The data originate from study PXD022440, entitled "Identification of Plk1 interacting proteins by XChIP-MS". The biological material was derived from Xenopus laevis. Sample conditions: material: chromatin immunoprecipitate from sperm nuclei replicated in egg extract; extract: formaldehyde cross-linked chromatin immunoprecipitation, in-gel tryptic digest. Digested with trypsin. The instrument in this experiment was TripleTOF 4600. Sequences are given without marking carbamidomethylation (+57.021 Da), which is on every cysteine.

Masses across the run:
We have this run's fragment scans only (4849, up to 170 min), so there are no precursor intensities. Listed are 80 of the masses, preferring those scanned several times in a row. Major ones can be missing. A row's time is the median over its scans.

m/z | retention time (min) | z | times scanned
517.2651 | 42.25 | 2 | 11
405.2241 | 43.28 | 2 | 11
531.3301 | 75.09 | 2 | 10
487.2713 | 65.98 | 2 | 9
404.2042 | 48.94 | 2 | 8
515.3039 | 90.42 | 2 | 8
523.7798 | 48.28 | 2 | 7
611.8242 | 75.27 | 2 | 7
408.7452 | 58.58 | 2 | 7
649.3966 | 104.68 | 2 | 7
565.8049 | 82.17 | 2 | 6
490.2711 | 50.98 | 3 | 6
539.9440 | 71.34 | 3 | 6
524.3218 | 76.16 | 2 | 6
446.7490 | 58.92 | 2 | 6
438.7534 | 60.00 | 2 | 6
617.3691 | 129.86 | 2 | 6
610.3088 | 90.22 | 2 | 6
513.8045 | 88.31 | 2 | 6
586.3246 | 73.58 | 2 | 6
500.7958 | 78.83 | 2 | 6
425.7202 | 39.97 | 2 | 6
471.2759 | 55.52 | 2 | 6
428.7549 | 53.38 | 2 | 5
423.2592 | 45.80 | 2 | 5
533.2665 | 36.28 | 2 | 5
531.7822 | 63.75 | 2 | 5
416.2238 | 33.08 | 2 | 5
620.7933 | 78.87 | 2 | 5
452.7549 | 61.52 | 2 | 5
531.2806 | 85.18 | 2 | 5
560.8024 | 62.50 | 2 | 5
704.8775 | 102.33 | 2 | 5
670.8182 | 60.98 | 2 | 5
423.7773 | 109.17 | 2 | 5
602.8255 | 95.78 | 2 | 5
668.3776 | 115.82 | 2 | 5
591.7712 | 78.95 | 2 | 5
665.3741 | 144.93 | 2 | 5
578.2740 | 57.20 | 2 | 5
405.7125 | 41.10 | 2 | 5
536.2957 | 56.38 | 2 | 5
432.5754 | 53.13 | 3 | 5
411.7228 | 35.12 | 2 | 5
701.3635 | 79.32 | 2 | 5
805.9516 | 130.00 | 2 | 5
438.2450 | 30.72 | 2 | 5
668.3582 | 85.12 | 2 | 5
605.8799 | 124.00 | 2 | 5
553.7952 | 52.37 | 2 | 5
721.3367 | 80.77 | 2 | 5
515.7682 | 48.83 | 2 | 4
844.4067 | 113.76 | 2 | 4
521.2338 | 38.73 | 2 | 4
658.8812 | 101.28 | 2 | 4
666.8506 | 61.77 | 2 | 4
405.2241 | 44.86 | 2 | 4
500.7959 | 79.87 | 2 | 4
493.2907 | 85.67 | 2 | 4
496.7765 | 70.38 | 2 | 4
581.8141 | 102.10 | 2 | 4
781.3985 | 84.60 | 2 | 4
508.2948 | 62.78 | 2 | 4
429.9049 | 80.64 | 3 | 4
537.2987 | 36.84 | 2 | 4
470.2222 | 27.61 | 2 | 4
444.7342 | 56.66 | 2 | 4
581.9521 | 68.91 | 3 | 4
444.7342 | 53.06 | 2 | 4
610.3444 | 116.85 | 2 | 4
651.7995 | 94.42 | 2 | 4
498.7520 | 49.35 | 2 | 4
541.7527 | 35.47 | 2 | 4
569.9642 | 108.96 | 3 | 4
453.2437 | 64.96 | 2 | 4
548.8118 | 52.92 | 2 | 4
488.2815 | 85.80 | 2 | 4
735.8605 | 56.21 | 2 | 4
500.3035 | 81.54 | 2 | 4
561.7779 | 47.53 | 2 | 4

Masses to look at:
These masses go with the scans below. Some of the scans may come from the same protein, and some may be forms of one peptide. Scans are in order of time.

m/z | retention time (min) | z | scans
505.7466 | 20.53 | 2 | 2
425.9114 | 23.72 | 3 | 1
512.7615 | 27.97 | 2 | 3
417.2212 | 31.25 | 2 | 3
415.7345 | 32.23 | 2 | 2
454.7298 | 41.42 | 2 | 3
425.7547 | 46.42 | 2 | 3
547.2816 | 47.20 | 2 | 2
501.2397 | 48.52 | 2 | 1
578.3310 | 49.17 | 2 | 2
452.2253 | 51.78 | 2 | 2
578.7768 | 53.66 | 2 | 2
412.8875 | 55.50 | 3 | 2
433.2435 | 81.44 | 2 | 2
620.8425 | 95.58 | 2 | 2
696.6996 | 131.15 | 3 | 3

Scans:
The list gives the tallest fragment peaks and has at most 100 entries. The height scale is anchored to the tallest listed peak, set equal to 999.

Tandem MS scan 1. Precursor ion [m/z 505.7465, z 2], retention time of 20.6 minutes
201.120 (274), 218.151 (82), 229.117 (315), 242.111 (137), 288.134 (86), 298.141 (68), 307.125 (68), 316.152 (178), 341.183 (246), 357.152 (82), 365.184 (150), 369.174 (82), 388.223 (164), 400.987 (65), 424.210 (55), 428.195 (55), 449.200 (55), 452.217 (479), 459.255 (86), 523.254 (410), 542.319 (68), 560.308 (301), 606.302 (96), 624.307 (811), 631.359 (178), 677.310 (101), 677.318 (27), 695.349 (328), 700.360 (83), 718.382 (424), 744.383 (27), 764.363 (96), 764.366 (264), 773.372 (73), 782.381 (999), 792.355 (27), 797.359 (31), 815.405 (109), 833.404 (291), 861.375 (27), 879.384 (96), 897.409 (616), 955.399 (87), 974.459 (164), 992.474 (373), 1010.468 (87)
Peak annotations: 201.12 = a2, 218.15 = y2, 229.12 = b2, 298.14 = b3-H2O, 316.15 = b3, 365.18 = y3, 369.17 = b4-H2O, 388.22 = y4-CH4SO, 449.20 = y9(2+), 452.22 = y4, 523.25 = y5, 560.31 = y6-CH4SO, 606.30 = y6-H2O, 624.31 = y6, 677.32 = y7-H2O, 695.35 = y7, 718.38 = y8-CH4SO, 764.36 = y8-H2O, 782.38 = y8, 833.40 = y9-CH4SO, 879.38 = y9-H2O, 897.41 = y9
Call: LDSATASM[Oxidation]AK
Match probability: 0.99
Source protein: Long-chain specific acyl-CoA dehydrogenase, mitochondrial (acadl.L, Q6DDM7)

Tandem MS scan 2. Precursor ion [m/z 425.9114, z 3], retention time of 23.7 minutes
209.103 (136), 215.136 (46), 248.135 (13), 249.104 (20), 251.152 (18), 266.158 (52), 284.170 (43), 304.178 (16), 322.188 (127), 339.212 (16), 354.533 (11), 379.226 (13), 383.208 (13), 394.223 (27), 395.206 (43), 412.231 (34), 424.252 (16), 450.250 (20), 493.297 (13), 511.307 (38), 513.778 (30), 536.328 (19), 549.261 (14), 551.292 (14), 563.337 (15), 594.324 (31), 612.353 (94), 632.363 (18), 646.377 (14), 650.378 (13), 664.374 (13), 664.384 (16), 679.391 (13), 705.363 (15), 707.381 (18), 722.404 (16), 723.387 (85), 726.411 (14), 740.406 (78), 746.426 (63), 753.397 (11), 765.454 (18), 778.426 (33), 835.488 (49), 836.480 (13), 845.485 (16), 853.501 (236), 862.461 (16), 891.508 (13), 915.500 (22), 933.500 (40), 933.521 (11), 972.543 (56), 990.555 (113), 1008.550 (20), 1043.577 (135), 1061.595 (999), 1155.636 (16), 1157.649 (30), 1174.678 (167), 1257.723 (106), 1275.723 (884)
Peak annotations: 209.10 = int AH, 215.14 = b2, 251.15 = int HL, 284.17 = y2, 322.19 = int IAH, 354.53 = y9(3+), 394.22 = y3-H2O, 395.21 = y3-NH3, 412.23 = y3, 450.25 = int AHLQ, 511.31 = y4, 536.33 = b5, 594.32 = y5-H2O, 612.35 = y5, 646.38 = b6-H2O, 664.37 = b6, 722.40 = y6-H2O, 723.39 = y6-NH3, 740.41 = y6, 835.49 = y7-H2O, 836.48 = y7-NH3, 853.50 = y7, 972.54 = y8-H2O, 990.56 = y8, 1043.58 = y9-H2O, 1061.60 = y9, 1157.65 = y10-NH3, 1174.68 = y10, 1275.72 = prec
Call: TIAHLQTVQHK
Match probability: 0.99
Source protein: Long-chain specific acyl-CoA dehydrogenase, mitochondrial (acadl.L, Q6DDM7)

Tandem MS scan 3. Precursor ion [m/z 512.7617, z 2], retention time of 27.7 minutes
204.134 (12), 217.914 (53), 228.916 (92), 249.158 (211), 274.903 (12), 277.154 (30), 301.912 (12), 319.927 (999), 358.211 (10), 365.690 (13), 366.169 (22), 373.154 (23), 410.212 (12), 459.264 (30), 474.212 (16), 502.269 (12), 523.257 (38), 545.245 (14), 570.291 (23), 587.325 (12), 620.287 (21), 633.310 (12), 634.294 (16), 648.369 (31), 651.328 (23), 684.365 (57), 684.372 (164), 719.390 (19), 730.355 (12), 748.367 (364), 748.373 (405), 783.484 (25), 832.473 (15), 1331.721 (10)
Peak annotations: 204.13 = y2, 249.16 = a2, 277.15 = b2, 358.21 = y4-H2O, 366.17 = y7-NH3(2+), 373.15 = int PQM[Oxidation], 502.27 = b4, 523.26 = y5, 633.31 = y6-H2O, 634.29 = y6-NH3, 684.37 = y7-CH4SO, 730.36 = y7-H2O, 748.37 = y7
Call: YIPQM[Oxidation]TAGK
Match probability: 0.90
Source protein: Long-chain specific acyl-CoA dehydrogenase, mitochondrial (acadl.L, Q6DDM7)

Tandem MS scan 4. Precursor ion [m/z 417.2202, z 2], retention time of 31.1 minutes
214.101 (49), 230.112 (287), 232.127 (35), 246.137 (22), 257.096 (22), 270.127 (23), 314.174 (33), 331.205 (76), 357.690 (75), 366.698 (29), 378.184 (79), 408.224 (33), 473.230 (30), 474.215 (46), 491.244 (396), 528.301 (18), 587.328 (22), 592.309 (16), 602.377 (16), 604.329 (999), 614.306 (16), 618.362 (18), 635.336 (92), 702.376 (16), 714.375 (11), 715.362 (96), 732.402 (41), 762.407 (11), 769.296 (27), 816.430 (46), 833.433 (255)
Peak annotations: 230.11 = b2, 366.70 = y6(2+), 473.23 = y4-H2O, 474.22 = y4-NH3, 491.24 = y4, 604.33 = y5, 715.36 = y6-NH3, 833.43 = prec
Call: TQICVGR
Match probability: 0.98
Source protein: Long-chain specific acyl-CoA dehydrogenase, mitochondrial (acadl.L, Q6DDM7)

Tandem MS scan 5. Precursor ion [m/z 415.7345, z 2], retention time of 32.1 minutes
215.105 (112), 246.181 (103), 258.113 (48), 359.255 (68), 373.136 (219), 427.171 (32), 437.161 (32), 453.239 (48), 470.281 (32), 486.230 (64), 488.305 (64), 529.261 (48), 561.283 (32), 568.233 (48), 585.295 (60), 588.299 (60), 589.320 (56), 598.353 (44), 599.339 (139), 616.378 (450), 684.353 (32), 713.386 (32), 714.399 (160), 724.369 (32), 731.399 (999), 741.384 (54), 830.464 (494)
Peak annotations: 215.11 = b2, 246.18 = y2, 258.11 = int QE, 373.14 = int DQE, 488.31 = y4, 585.30 = b5, 598.35 = y5-H2O, 599.34 = y5-NH3, 616.38 = y5, 684.35 = b6, 713.39 = y6-H2O, 731.40 = y6, 830.46 = prec
Call: VDQEIVK
Match probability: 0.99
Source protein: NADH dehydrogenase [ubiquinone] 1 beta subcomplex subunit 10 (LOC108718674, A0A1L8FUR4)

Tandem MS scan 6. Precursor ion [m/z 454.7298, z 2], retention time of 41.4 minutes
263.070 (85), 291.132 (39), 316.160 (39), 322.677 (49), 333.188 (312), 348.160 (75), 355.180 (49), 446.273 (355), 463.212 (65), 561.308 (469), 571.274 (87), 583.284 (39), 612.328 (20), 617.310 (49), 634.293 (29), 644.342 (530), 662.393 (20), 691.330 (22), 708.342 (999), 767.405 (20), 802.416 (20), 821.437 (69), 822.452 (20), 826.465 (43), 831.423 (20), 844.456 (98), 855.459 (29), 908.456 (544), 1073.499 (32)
Peak annotations: 263.07 = int M[Oxidation]D, 316.16 = y3-NH3, 333.19 = y3, 348.16 = b3, 446.27 = y4, 561.31 = y5, 644.34 = y6-CH4SO, 708.34 = y6, 908.46 = prec
Call: SLM[Oxidation]DIGTR
Match probability: 0.98
Source protein: Long-chain specific acyl-CoA dehydrogenase, mitochondrial (acadl.L, Q6DDM7)

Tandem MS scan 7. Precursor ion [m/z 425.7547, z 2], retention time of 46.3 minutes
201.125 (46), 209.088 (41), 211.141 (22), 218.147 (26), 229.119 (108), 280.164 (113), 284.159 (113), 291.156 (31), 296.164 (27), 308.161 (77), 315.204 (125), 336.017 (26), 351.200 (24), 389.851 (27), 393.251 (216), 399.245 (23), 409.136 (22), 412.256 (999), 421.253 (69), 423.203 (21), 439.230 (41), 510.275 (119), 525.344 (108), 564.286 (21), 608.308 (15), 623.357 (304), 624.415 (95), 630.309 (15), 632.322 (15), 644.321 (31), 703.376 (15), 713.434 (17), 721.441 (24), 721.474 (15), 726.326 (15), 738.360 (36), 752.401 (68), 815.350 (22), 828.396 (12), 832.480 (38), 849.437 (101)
Peak annotations: 201.13 = y2-NH3, 209.09 = b2-H2O, 218.15 = y2, 308.16 = b3-H2O, 315.20 = y3, 412.26 = y4, 421.25 = b4-H2O, 525.34 = y5, 624.42 = y6, 721.47 = y7
Call: EPVLPPAK
Match probability: 0.99
Source protein: NADH dehydrogenase [ubiquinone] 1 beta subcomplex subunit 6 (XELAEV_18009982mg, A0A974DTB2)

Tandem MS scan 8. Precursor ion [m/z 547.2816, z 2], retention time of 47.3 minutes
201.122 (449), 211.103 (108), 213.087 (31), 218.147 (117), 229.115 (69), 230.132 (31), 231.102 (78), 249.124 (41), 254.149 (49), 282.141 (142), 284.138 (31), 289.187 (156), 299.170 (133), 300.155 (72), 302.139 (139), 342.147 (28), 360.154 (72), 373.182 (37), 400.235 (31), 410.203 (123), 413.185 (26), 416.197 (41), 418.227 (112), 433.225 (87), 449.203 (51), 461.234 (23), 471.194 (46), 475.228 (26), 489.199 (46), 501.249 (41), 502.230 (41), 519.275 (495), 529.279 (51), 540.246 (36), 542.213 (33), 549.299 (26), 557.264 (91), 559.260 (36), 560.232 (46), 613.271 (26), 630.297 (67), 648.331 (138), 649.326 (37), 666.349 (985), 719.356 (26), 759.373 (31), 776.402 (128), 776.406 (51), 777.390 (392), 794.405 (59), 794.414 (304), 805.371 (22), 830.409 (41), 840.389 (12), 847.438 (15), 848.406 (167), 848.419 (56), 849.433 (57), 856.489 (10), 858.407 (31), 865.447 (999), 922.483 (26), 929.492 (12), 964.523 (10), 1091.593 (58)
Peak annotations: 201.12 = a2, 218.15 = y2, 229.12 = b2, 249.12 = int FT, 282.14 = b3-H2O, 289.19 = y3, 299.17 = int VAQ, 300.16 = b3, 410.20 = b4-H2O, 418.23 = y4, 433.23 = y8(2+), 449.20 = int FTEA, 519.28 = y5, 557.26 = b5-H2O, 648.33 = y6-H2O, 649.33 = y6-NH3, 666.35 = y6, 776.40 = y7-H2O, 777.39 = y7-NH3, 794.41 = y7, 805.37 = b7, 847.44 = y8-H2O, 848.42 = y8-NH3, 858.41 = b8-H2O, 865.45 = y8, 964.52 = y9
Call: EVAQFTEAAK
Match probability: 0.99
Source protein: NADH dehydrogenase [ubiquinone] 1 beta subcomplex subunit 10 (LOC108718674, A0A1L8FUR4)

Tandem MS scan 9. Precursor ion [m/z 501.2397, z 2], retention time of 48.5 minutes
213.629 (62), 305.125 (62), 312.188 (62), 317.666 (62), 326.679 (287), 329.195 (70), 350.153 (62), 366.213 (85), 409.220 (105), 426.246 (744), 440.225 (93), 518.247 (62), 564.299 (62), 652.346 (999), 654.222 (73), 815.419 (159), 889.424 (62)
Peak annotations: 213.63 = y4(2+), 317.67 = y6-H2O(2+), 326.68 = y6(2+), 329.20 = y3, 409.22 = y4-NH3, 426.25 = y4, 652.35 = y6, 815.42 = y7
Call: DAYPEPPGR
Match probability: 0.98
Source protein: NADH dehydrogenase [ubiquinone] 1 beta subcomplex subunit 10 (LOC108718674, A0A1L8FUR4)

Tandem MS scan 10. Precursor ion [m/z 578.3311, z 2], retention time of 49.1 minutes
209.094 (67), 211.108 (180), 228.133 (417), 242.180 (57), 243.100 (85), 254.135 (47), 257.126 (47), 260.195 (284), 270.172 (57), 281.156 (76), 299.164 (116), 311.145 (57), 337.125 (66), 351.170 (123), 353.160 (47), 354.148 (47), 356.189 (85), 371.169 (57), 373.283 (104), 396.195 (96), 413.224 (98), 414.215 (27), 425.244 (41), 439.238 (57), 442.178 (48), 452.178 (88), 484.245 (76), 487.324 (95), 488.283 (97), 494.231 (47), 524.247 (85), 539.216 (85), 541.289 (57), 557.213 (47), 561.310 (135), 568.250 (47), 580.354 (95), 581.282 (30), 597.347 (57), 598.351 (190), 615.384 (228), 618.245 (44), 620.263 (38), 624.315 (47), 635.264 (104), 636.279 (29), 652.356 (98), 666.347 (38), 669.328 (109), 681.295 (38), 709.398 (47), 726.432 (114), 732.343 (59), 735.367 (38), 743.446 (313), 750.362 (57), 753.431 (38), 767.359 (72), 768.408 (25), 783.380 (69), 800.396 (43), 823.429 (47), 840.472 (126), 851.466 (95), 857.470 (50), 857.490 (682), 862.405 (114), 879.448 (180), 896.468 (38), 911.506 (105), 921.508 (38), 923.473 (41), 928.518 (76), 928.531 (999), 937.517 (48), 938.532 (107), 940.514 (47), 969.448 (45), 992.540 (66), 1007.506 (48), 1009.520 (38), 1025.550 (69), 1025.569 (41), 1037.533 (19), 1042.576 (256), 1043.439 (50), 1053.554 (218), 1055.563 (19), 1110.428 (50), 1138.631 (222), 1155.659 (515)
Peak annotations: 211.11 = b2-NH3, 228.13 = b2, 260.20 = y2, 281.16 = b3-H2O, 371.17 = int NQQ, 373.28 = y3, 396.20 = b4-NH3, 487.32 = y4, 524.25 = b5-NH3, 598.35 = y5-NH3, 615.38 = y5, 669.33 = b6, 743.45 = y6, 783.38 = b7, 840.47 = y7-NH3, 857.49 = y7, 879.45 = b8-NH3, 896.47 = b8, 911.51 = y8-NH3, 928.52 = y8, 1025.55 = y9-NH3, 1042.58 = y9, 1155.66 = prec
Call: LNANQQNILK
Match probability: 0.99
Source protein: Transmembrane protein 33 isoform X1 (tmem33.S, A0A8J0UAM9)

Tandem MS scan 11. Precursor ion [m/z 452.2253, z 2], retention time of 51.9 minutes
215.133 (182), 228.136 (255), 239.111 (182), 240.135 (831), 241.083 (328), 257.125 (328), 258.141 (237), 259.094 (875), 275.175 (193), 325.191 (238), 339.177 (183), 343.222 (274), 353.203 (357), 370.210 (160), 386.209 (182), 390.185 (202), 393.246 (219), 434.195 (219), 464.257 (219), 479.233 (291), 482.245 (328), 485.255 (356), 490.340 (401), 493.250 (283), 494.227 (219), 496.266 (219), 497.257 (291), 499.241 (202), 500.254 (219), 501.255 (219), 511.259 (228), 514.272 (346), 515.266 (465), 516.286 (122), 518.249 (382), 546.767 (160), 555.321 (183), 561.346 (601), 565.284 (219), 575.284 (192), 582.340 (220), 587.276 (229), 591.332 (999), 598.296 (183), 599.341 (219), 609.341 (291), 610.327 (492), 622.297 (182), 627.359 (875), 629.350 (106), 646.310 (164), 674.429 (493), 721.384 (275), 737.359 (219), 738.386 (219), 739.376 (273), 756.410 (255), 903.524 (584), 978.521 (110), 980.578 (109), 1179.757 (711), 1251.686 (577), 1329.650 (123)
Peak annotations: 240.14 = b3-H2O, 258.14 = b3, 259.09 = y2-H2O, 370.21 = int QQL, 386.21 = b4, 390.19 = y3, 514.27 = b5, 518.25 = y4, 609.34 = b6-H2O, 610.33 = b6-NH3, 627.36 = b6, 646.31 = y5, 738.39 = b7-H2O, 739.38 = b7-NH3
Call: GTVQQLEE
Match probability: 0.85
Source protein: Large ribosomal subunit protein uL6 (LOC108706570, A0A8J0TZY3)

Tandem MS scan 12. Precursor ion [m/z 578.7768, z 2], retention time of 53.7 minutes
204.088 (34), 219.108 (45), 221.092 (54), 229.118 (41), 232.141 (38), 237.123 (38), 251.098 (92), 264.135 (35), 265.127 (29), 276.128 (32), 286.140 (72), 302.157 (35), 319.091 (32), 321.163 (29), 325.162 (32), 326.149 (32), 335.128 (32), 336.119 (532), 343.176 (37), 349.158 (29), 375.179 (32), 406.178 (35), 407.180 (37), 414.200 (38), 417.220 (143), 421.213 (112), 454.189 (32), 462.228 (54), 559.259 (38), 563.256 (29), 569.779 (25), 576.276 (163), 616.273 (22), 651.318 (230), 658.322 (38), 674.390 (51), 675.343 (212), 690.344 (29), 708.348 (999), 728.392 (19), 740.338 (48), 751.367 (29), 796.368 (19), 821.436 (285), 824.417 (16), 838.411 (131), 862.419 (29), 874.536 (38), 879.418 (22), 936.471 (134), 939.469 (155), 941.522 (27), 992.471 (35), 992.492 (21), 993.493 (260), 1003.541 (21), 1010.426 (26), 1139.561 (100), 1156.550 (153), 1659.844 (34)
Peak annotations: 221.09 = b2, 229.12 = int DL, 286.14 = int GDL, 336.12 = b3, 343.18 = y3-NH3, 406.18 = int AYGN, 417.22 = y4, 559.26 = b6-H2O, 563.26 = y5-NH3, 569.78 = prec-H2O(2+), 651.32 = y6, 708.35 = y7, 740.34 = b7, 821.44 = y8, 936.47 = y9, 993.49 = y10, 1156.55 = prec
Call: YGDLGAYGNAR
Match probability: 0.99
Source protein: NADH dehydrogenase [ubiquinone] 1 beta subcomplex subunit 10 (LOC108718674, A0A1L8FUR4)

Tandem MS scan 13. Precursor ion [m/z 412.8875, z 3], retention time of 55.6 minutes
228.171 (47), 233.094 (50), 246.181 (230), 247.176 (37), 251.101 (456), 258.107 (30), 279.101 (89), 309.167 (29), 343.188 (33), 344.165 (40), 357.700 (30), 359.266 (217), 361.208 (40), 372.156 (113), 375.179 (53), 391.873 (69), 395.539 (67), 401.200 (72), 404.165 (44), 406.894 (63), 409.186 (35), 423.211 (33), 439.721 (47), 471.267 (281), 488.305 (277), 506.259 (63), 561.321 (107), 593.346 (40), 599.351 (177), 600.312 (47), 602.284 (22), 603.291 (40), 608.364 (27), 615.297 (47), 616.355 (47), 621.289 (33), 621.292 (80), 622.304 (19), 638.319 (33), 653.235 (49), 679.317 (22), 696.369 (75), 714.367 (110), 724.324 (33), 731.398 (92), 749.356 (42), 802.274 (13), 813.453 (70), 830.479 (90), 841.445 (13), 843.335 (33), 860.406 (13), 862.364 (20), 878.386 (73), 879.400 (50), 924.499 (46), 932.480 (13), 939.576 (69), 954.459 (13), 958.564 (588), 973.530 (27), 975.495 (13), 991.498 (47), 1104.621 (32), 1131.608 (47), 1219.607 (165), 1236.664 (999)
Compared with scan 5, the neutral mass is about 406.19 Da heavier. The peaks in common include scan 5's y2, y4 and y6. Moved by the same mass: that scan's b2 to 621.29 (b5 here).
Peak annotations: 228.17 = y2-H2O, 246.18 = y2, 251.10 = a2, 258.11 = int QE, 279.10 = b2, 359.27 = y3, 375.18 = b6(2+), 471.27 = y8-NH3(2+), 488.31 = y4, 506.26 = b4, 561.32 = y9(2+), 599.35 = y5-NH3, 616.36 = y5, 621.29 = b5, 714.37 = y6-NH3, 731.40 = y6, 749.36 = b6, 878.39 = b7, 958.56 = y8
Call: DYKVDQEIVK
Match probability: 0.99
Source protein: NADH dehydrogenase [ubiquinone] 1 beta subcomplex subunit 10 (LOC108718674, A0A1L8FUR4)

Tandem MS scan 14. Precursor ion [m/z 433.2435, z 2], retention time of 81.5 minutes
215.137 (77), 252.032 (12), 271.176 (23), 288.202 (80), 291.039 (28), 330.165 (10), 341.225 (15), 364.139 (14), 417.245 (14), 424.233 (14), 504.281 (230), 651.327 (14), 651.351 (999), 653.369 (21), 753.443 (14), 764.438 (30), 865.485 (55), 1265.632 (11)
Peak annotations: 215.14 = b2, 271.18 = y2-NH3, 288.20 = y2, 330.17 = int SEL, 417.25 = y3, 424.23 = prec-H2O(2+), 504.28 = y4, 651.35 = y5, 764.44 = y6, 865.49 = prec
Call: TLFSELR
Match probability: 0.99
Source protein: Transmembrane protein 33 isoform X1 (tmem33.S, A0A8J0UAM9)

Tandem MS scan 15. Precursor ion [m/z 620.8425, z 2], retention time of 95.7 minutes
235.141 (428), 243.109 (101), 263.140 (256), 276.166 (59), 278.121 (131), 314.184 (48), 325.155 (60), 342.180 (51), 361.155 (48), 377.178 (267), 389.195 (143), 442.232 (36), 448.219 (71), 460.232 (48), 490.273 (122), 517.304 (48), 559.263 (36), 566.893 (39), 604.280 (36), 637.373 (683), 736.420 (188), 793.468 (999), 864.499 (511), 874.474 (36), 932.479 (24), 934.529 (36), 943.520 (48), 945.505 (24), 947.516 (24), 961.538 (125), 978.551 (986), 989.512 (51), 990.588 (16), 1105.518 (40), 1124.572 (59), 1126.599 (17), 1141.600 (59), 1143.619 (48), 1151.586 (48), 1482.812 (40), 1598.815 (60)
Peak annotations: 235.14 = a2, 243.11 = int NAG, 263.14 = b2, 276.17 = y2, 342.18 = int NAGV, 377.18 = b3, 448.22 = b4, 637.37 = y5, 793.47 = y7, 864.50 = y8, 947.52 = b9-H2O, 978.55 = y9, 1124.57 = y10-NH3, 1141.60 = y10
Call: VYNAGVFTLTR
Match probability: 0.99
Source protein: NADH dehydrogenase [ubiquinone] 1 beta subcomplex subunit 6 (XELAEV_18009982mg, A0A974DTB2)

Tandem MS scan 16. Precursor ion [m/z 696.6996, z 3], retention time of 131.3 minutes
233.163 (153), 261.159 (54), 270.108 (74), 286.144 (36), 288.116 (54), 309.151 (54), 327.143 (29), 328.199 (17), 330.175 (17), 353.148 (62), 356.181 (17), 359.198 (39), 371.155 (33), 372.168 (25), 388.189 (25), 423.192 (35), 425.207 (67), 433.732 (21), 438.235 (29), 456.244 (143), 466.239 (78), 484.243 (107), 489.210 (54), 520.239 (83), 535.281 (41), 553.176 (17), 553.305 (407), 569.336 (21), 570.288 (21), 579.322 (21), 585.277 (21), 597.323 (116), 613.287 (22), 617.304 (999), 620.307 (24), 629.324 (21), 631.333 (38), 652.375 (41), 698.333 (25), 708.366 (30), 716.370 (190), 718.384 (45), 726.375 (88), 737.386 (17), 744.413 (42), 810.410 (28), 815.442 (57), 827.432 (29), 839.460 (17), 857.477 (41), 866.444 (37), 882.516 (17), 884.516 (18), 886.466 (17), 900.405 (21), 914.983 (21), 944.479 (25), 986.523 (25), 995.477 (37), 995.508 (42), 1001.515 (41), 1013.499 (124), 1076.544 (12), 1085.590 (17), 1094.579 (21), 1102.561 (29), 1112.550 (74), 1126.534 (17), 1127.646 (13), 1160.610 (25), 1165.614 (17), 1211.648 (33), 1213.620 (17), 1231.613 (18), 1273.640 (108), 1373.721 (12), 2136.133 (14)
Peak annotations: 233.16 = a2, 261.16 = b2, 270.11 = int PGD, 309.15 = y5(2+), 371.16 = int PGDT, 423.19 = y3, 456.24 = y4-CH4SO, 484.24 = int PGDTI, 520.24 = y4, 597.32 = int PGDTII, 613.29 = b6-H2O, 617.30 = y5, 716.37 = y6, 726.38 = b7-H2O, 815.44 = y7, 839.46 = b8-H2O, 857.48 = b8, 944.48 = y8, 986.52 = b9, 1001.52 = y9, 1102.56 = y10, 1273.64 = b12
Call: LFPGDTIIETGEVVPPM[Oxidation]EK
Match probability: 0.99
Source protein: NADH dehydrogenase [ubiquinone] 1 beta subcomplex subunit 6 (XELAEV_18009982mg, A0A974DTB2)

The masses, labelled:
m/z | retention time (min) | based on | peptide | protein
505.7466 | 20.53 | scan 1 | LDSATASM[Oxidation]AK | acadl.L
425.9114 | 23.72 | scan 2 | TIAHLQTVQHK | acadl.L
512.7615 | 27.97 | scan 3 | YIPQM[Oxidation]TAGK | acadl.L
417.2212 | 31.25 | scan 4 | TQICVGR | acadl.L
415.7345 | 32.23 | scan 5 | VDQEIVK | NADH dehydrogenase [ubiquinone] 1 beta subcomplex subunit 10 (A0A1L8FUR4)
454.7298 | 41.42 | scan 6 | SLM[Oxidation]DIGTR | acadl.L
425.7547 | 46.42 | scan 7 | EPVLPPAK | NADH dehydrogenase [ubiquinone] 1 beta subcomplex subunit 6 (A0A974DTB2)
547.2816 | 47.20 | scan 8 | EVAQFTEAAK | NADH dehydrogenase [ubiquinone] 1 beta subcomplex subunit 10 (A0A1L8FUR4)
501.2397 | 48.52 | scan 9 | DAYPEPPGR | NADH dehydrogenase [ubiquinone] 1 beta subcomplex subunit 10 (A0A1L8FUR4)
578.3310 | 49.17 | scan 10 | LNANQQNILK | tmem33.S
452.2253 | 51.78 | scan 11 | GTVQQLEE | Large ribosomal subunit protein uL6 (A0A8J0TZY3)
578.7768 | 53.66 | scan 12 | YGDLGAYGNAR | NADH dehydrogenase [ubiquinone] 1 beta subcomplex subunit 10 (A0A1L8FUR4)
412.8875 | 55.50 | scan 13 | DYKVDQEIVK | NADH dehydrogenase [ubiquinone] 1 beta subcomplex subunit 10 (A0A1L8FUR4)
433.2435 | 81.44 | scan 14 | TLFSELR | tmem33.S
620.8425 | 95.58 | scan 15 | VYNAGVFTLTR | NADH dehydrogenase [ubiquinone] 1 beta subcomplex subunit 6 (A0A974DTB2)
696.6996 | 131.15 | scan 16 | LFPGDTIIETGEVVPPM[Oxidation]EK | NADH dehydrogenase [ubiquinone] 1 beta subcomplex subunit 6 (A0A974DTB2)

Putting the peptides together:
- Scans 1, 2, 3, 4 and 6: 5 peptides of Long-chain specific acyl-CoA dehydrogenase, mitochondrial (acadl.L, Q6DDM7). These scans cover residues 57-64, 171-179, 337-347, 353-359 and 374-383 of its 444 residues.
- Scans 5, 8, 9, 12 and 13: 5 peptides of NADH dehydrogenase [ubiquinone] 1 beta subcomplex subunit 10 (LOC108718674, A0A1L8FUR4). These scans cover residues 8-16, 95-104, 128-137 and 143-153 of its 173 residues.
- Scans 7, 15 and 16: 3 peptides of NADH dehydrogenase [ubiquinone] 1 beta subcomplex subunit 6 (XELAEV_18009982mg, A0A974DTB2). These scans cover residues 32-39, 64-74 and 104-122 of its 128 residues.
- Scans 10 and 14: 2 peptides of Transmembrane protein 33 isoform X1 (tmem33.S, A0A8J0UAM9). These scans cover residues 175-184 and 232-238 of its 273 residues.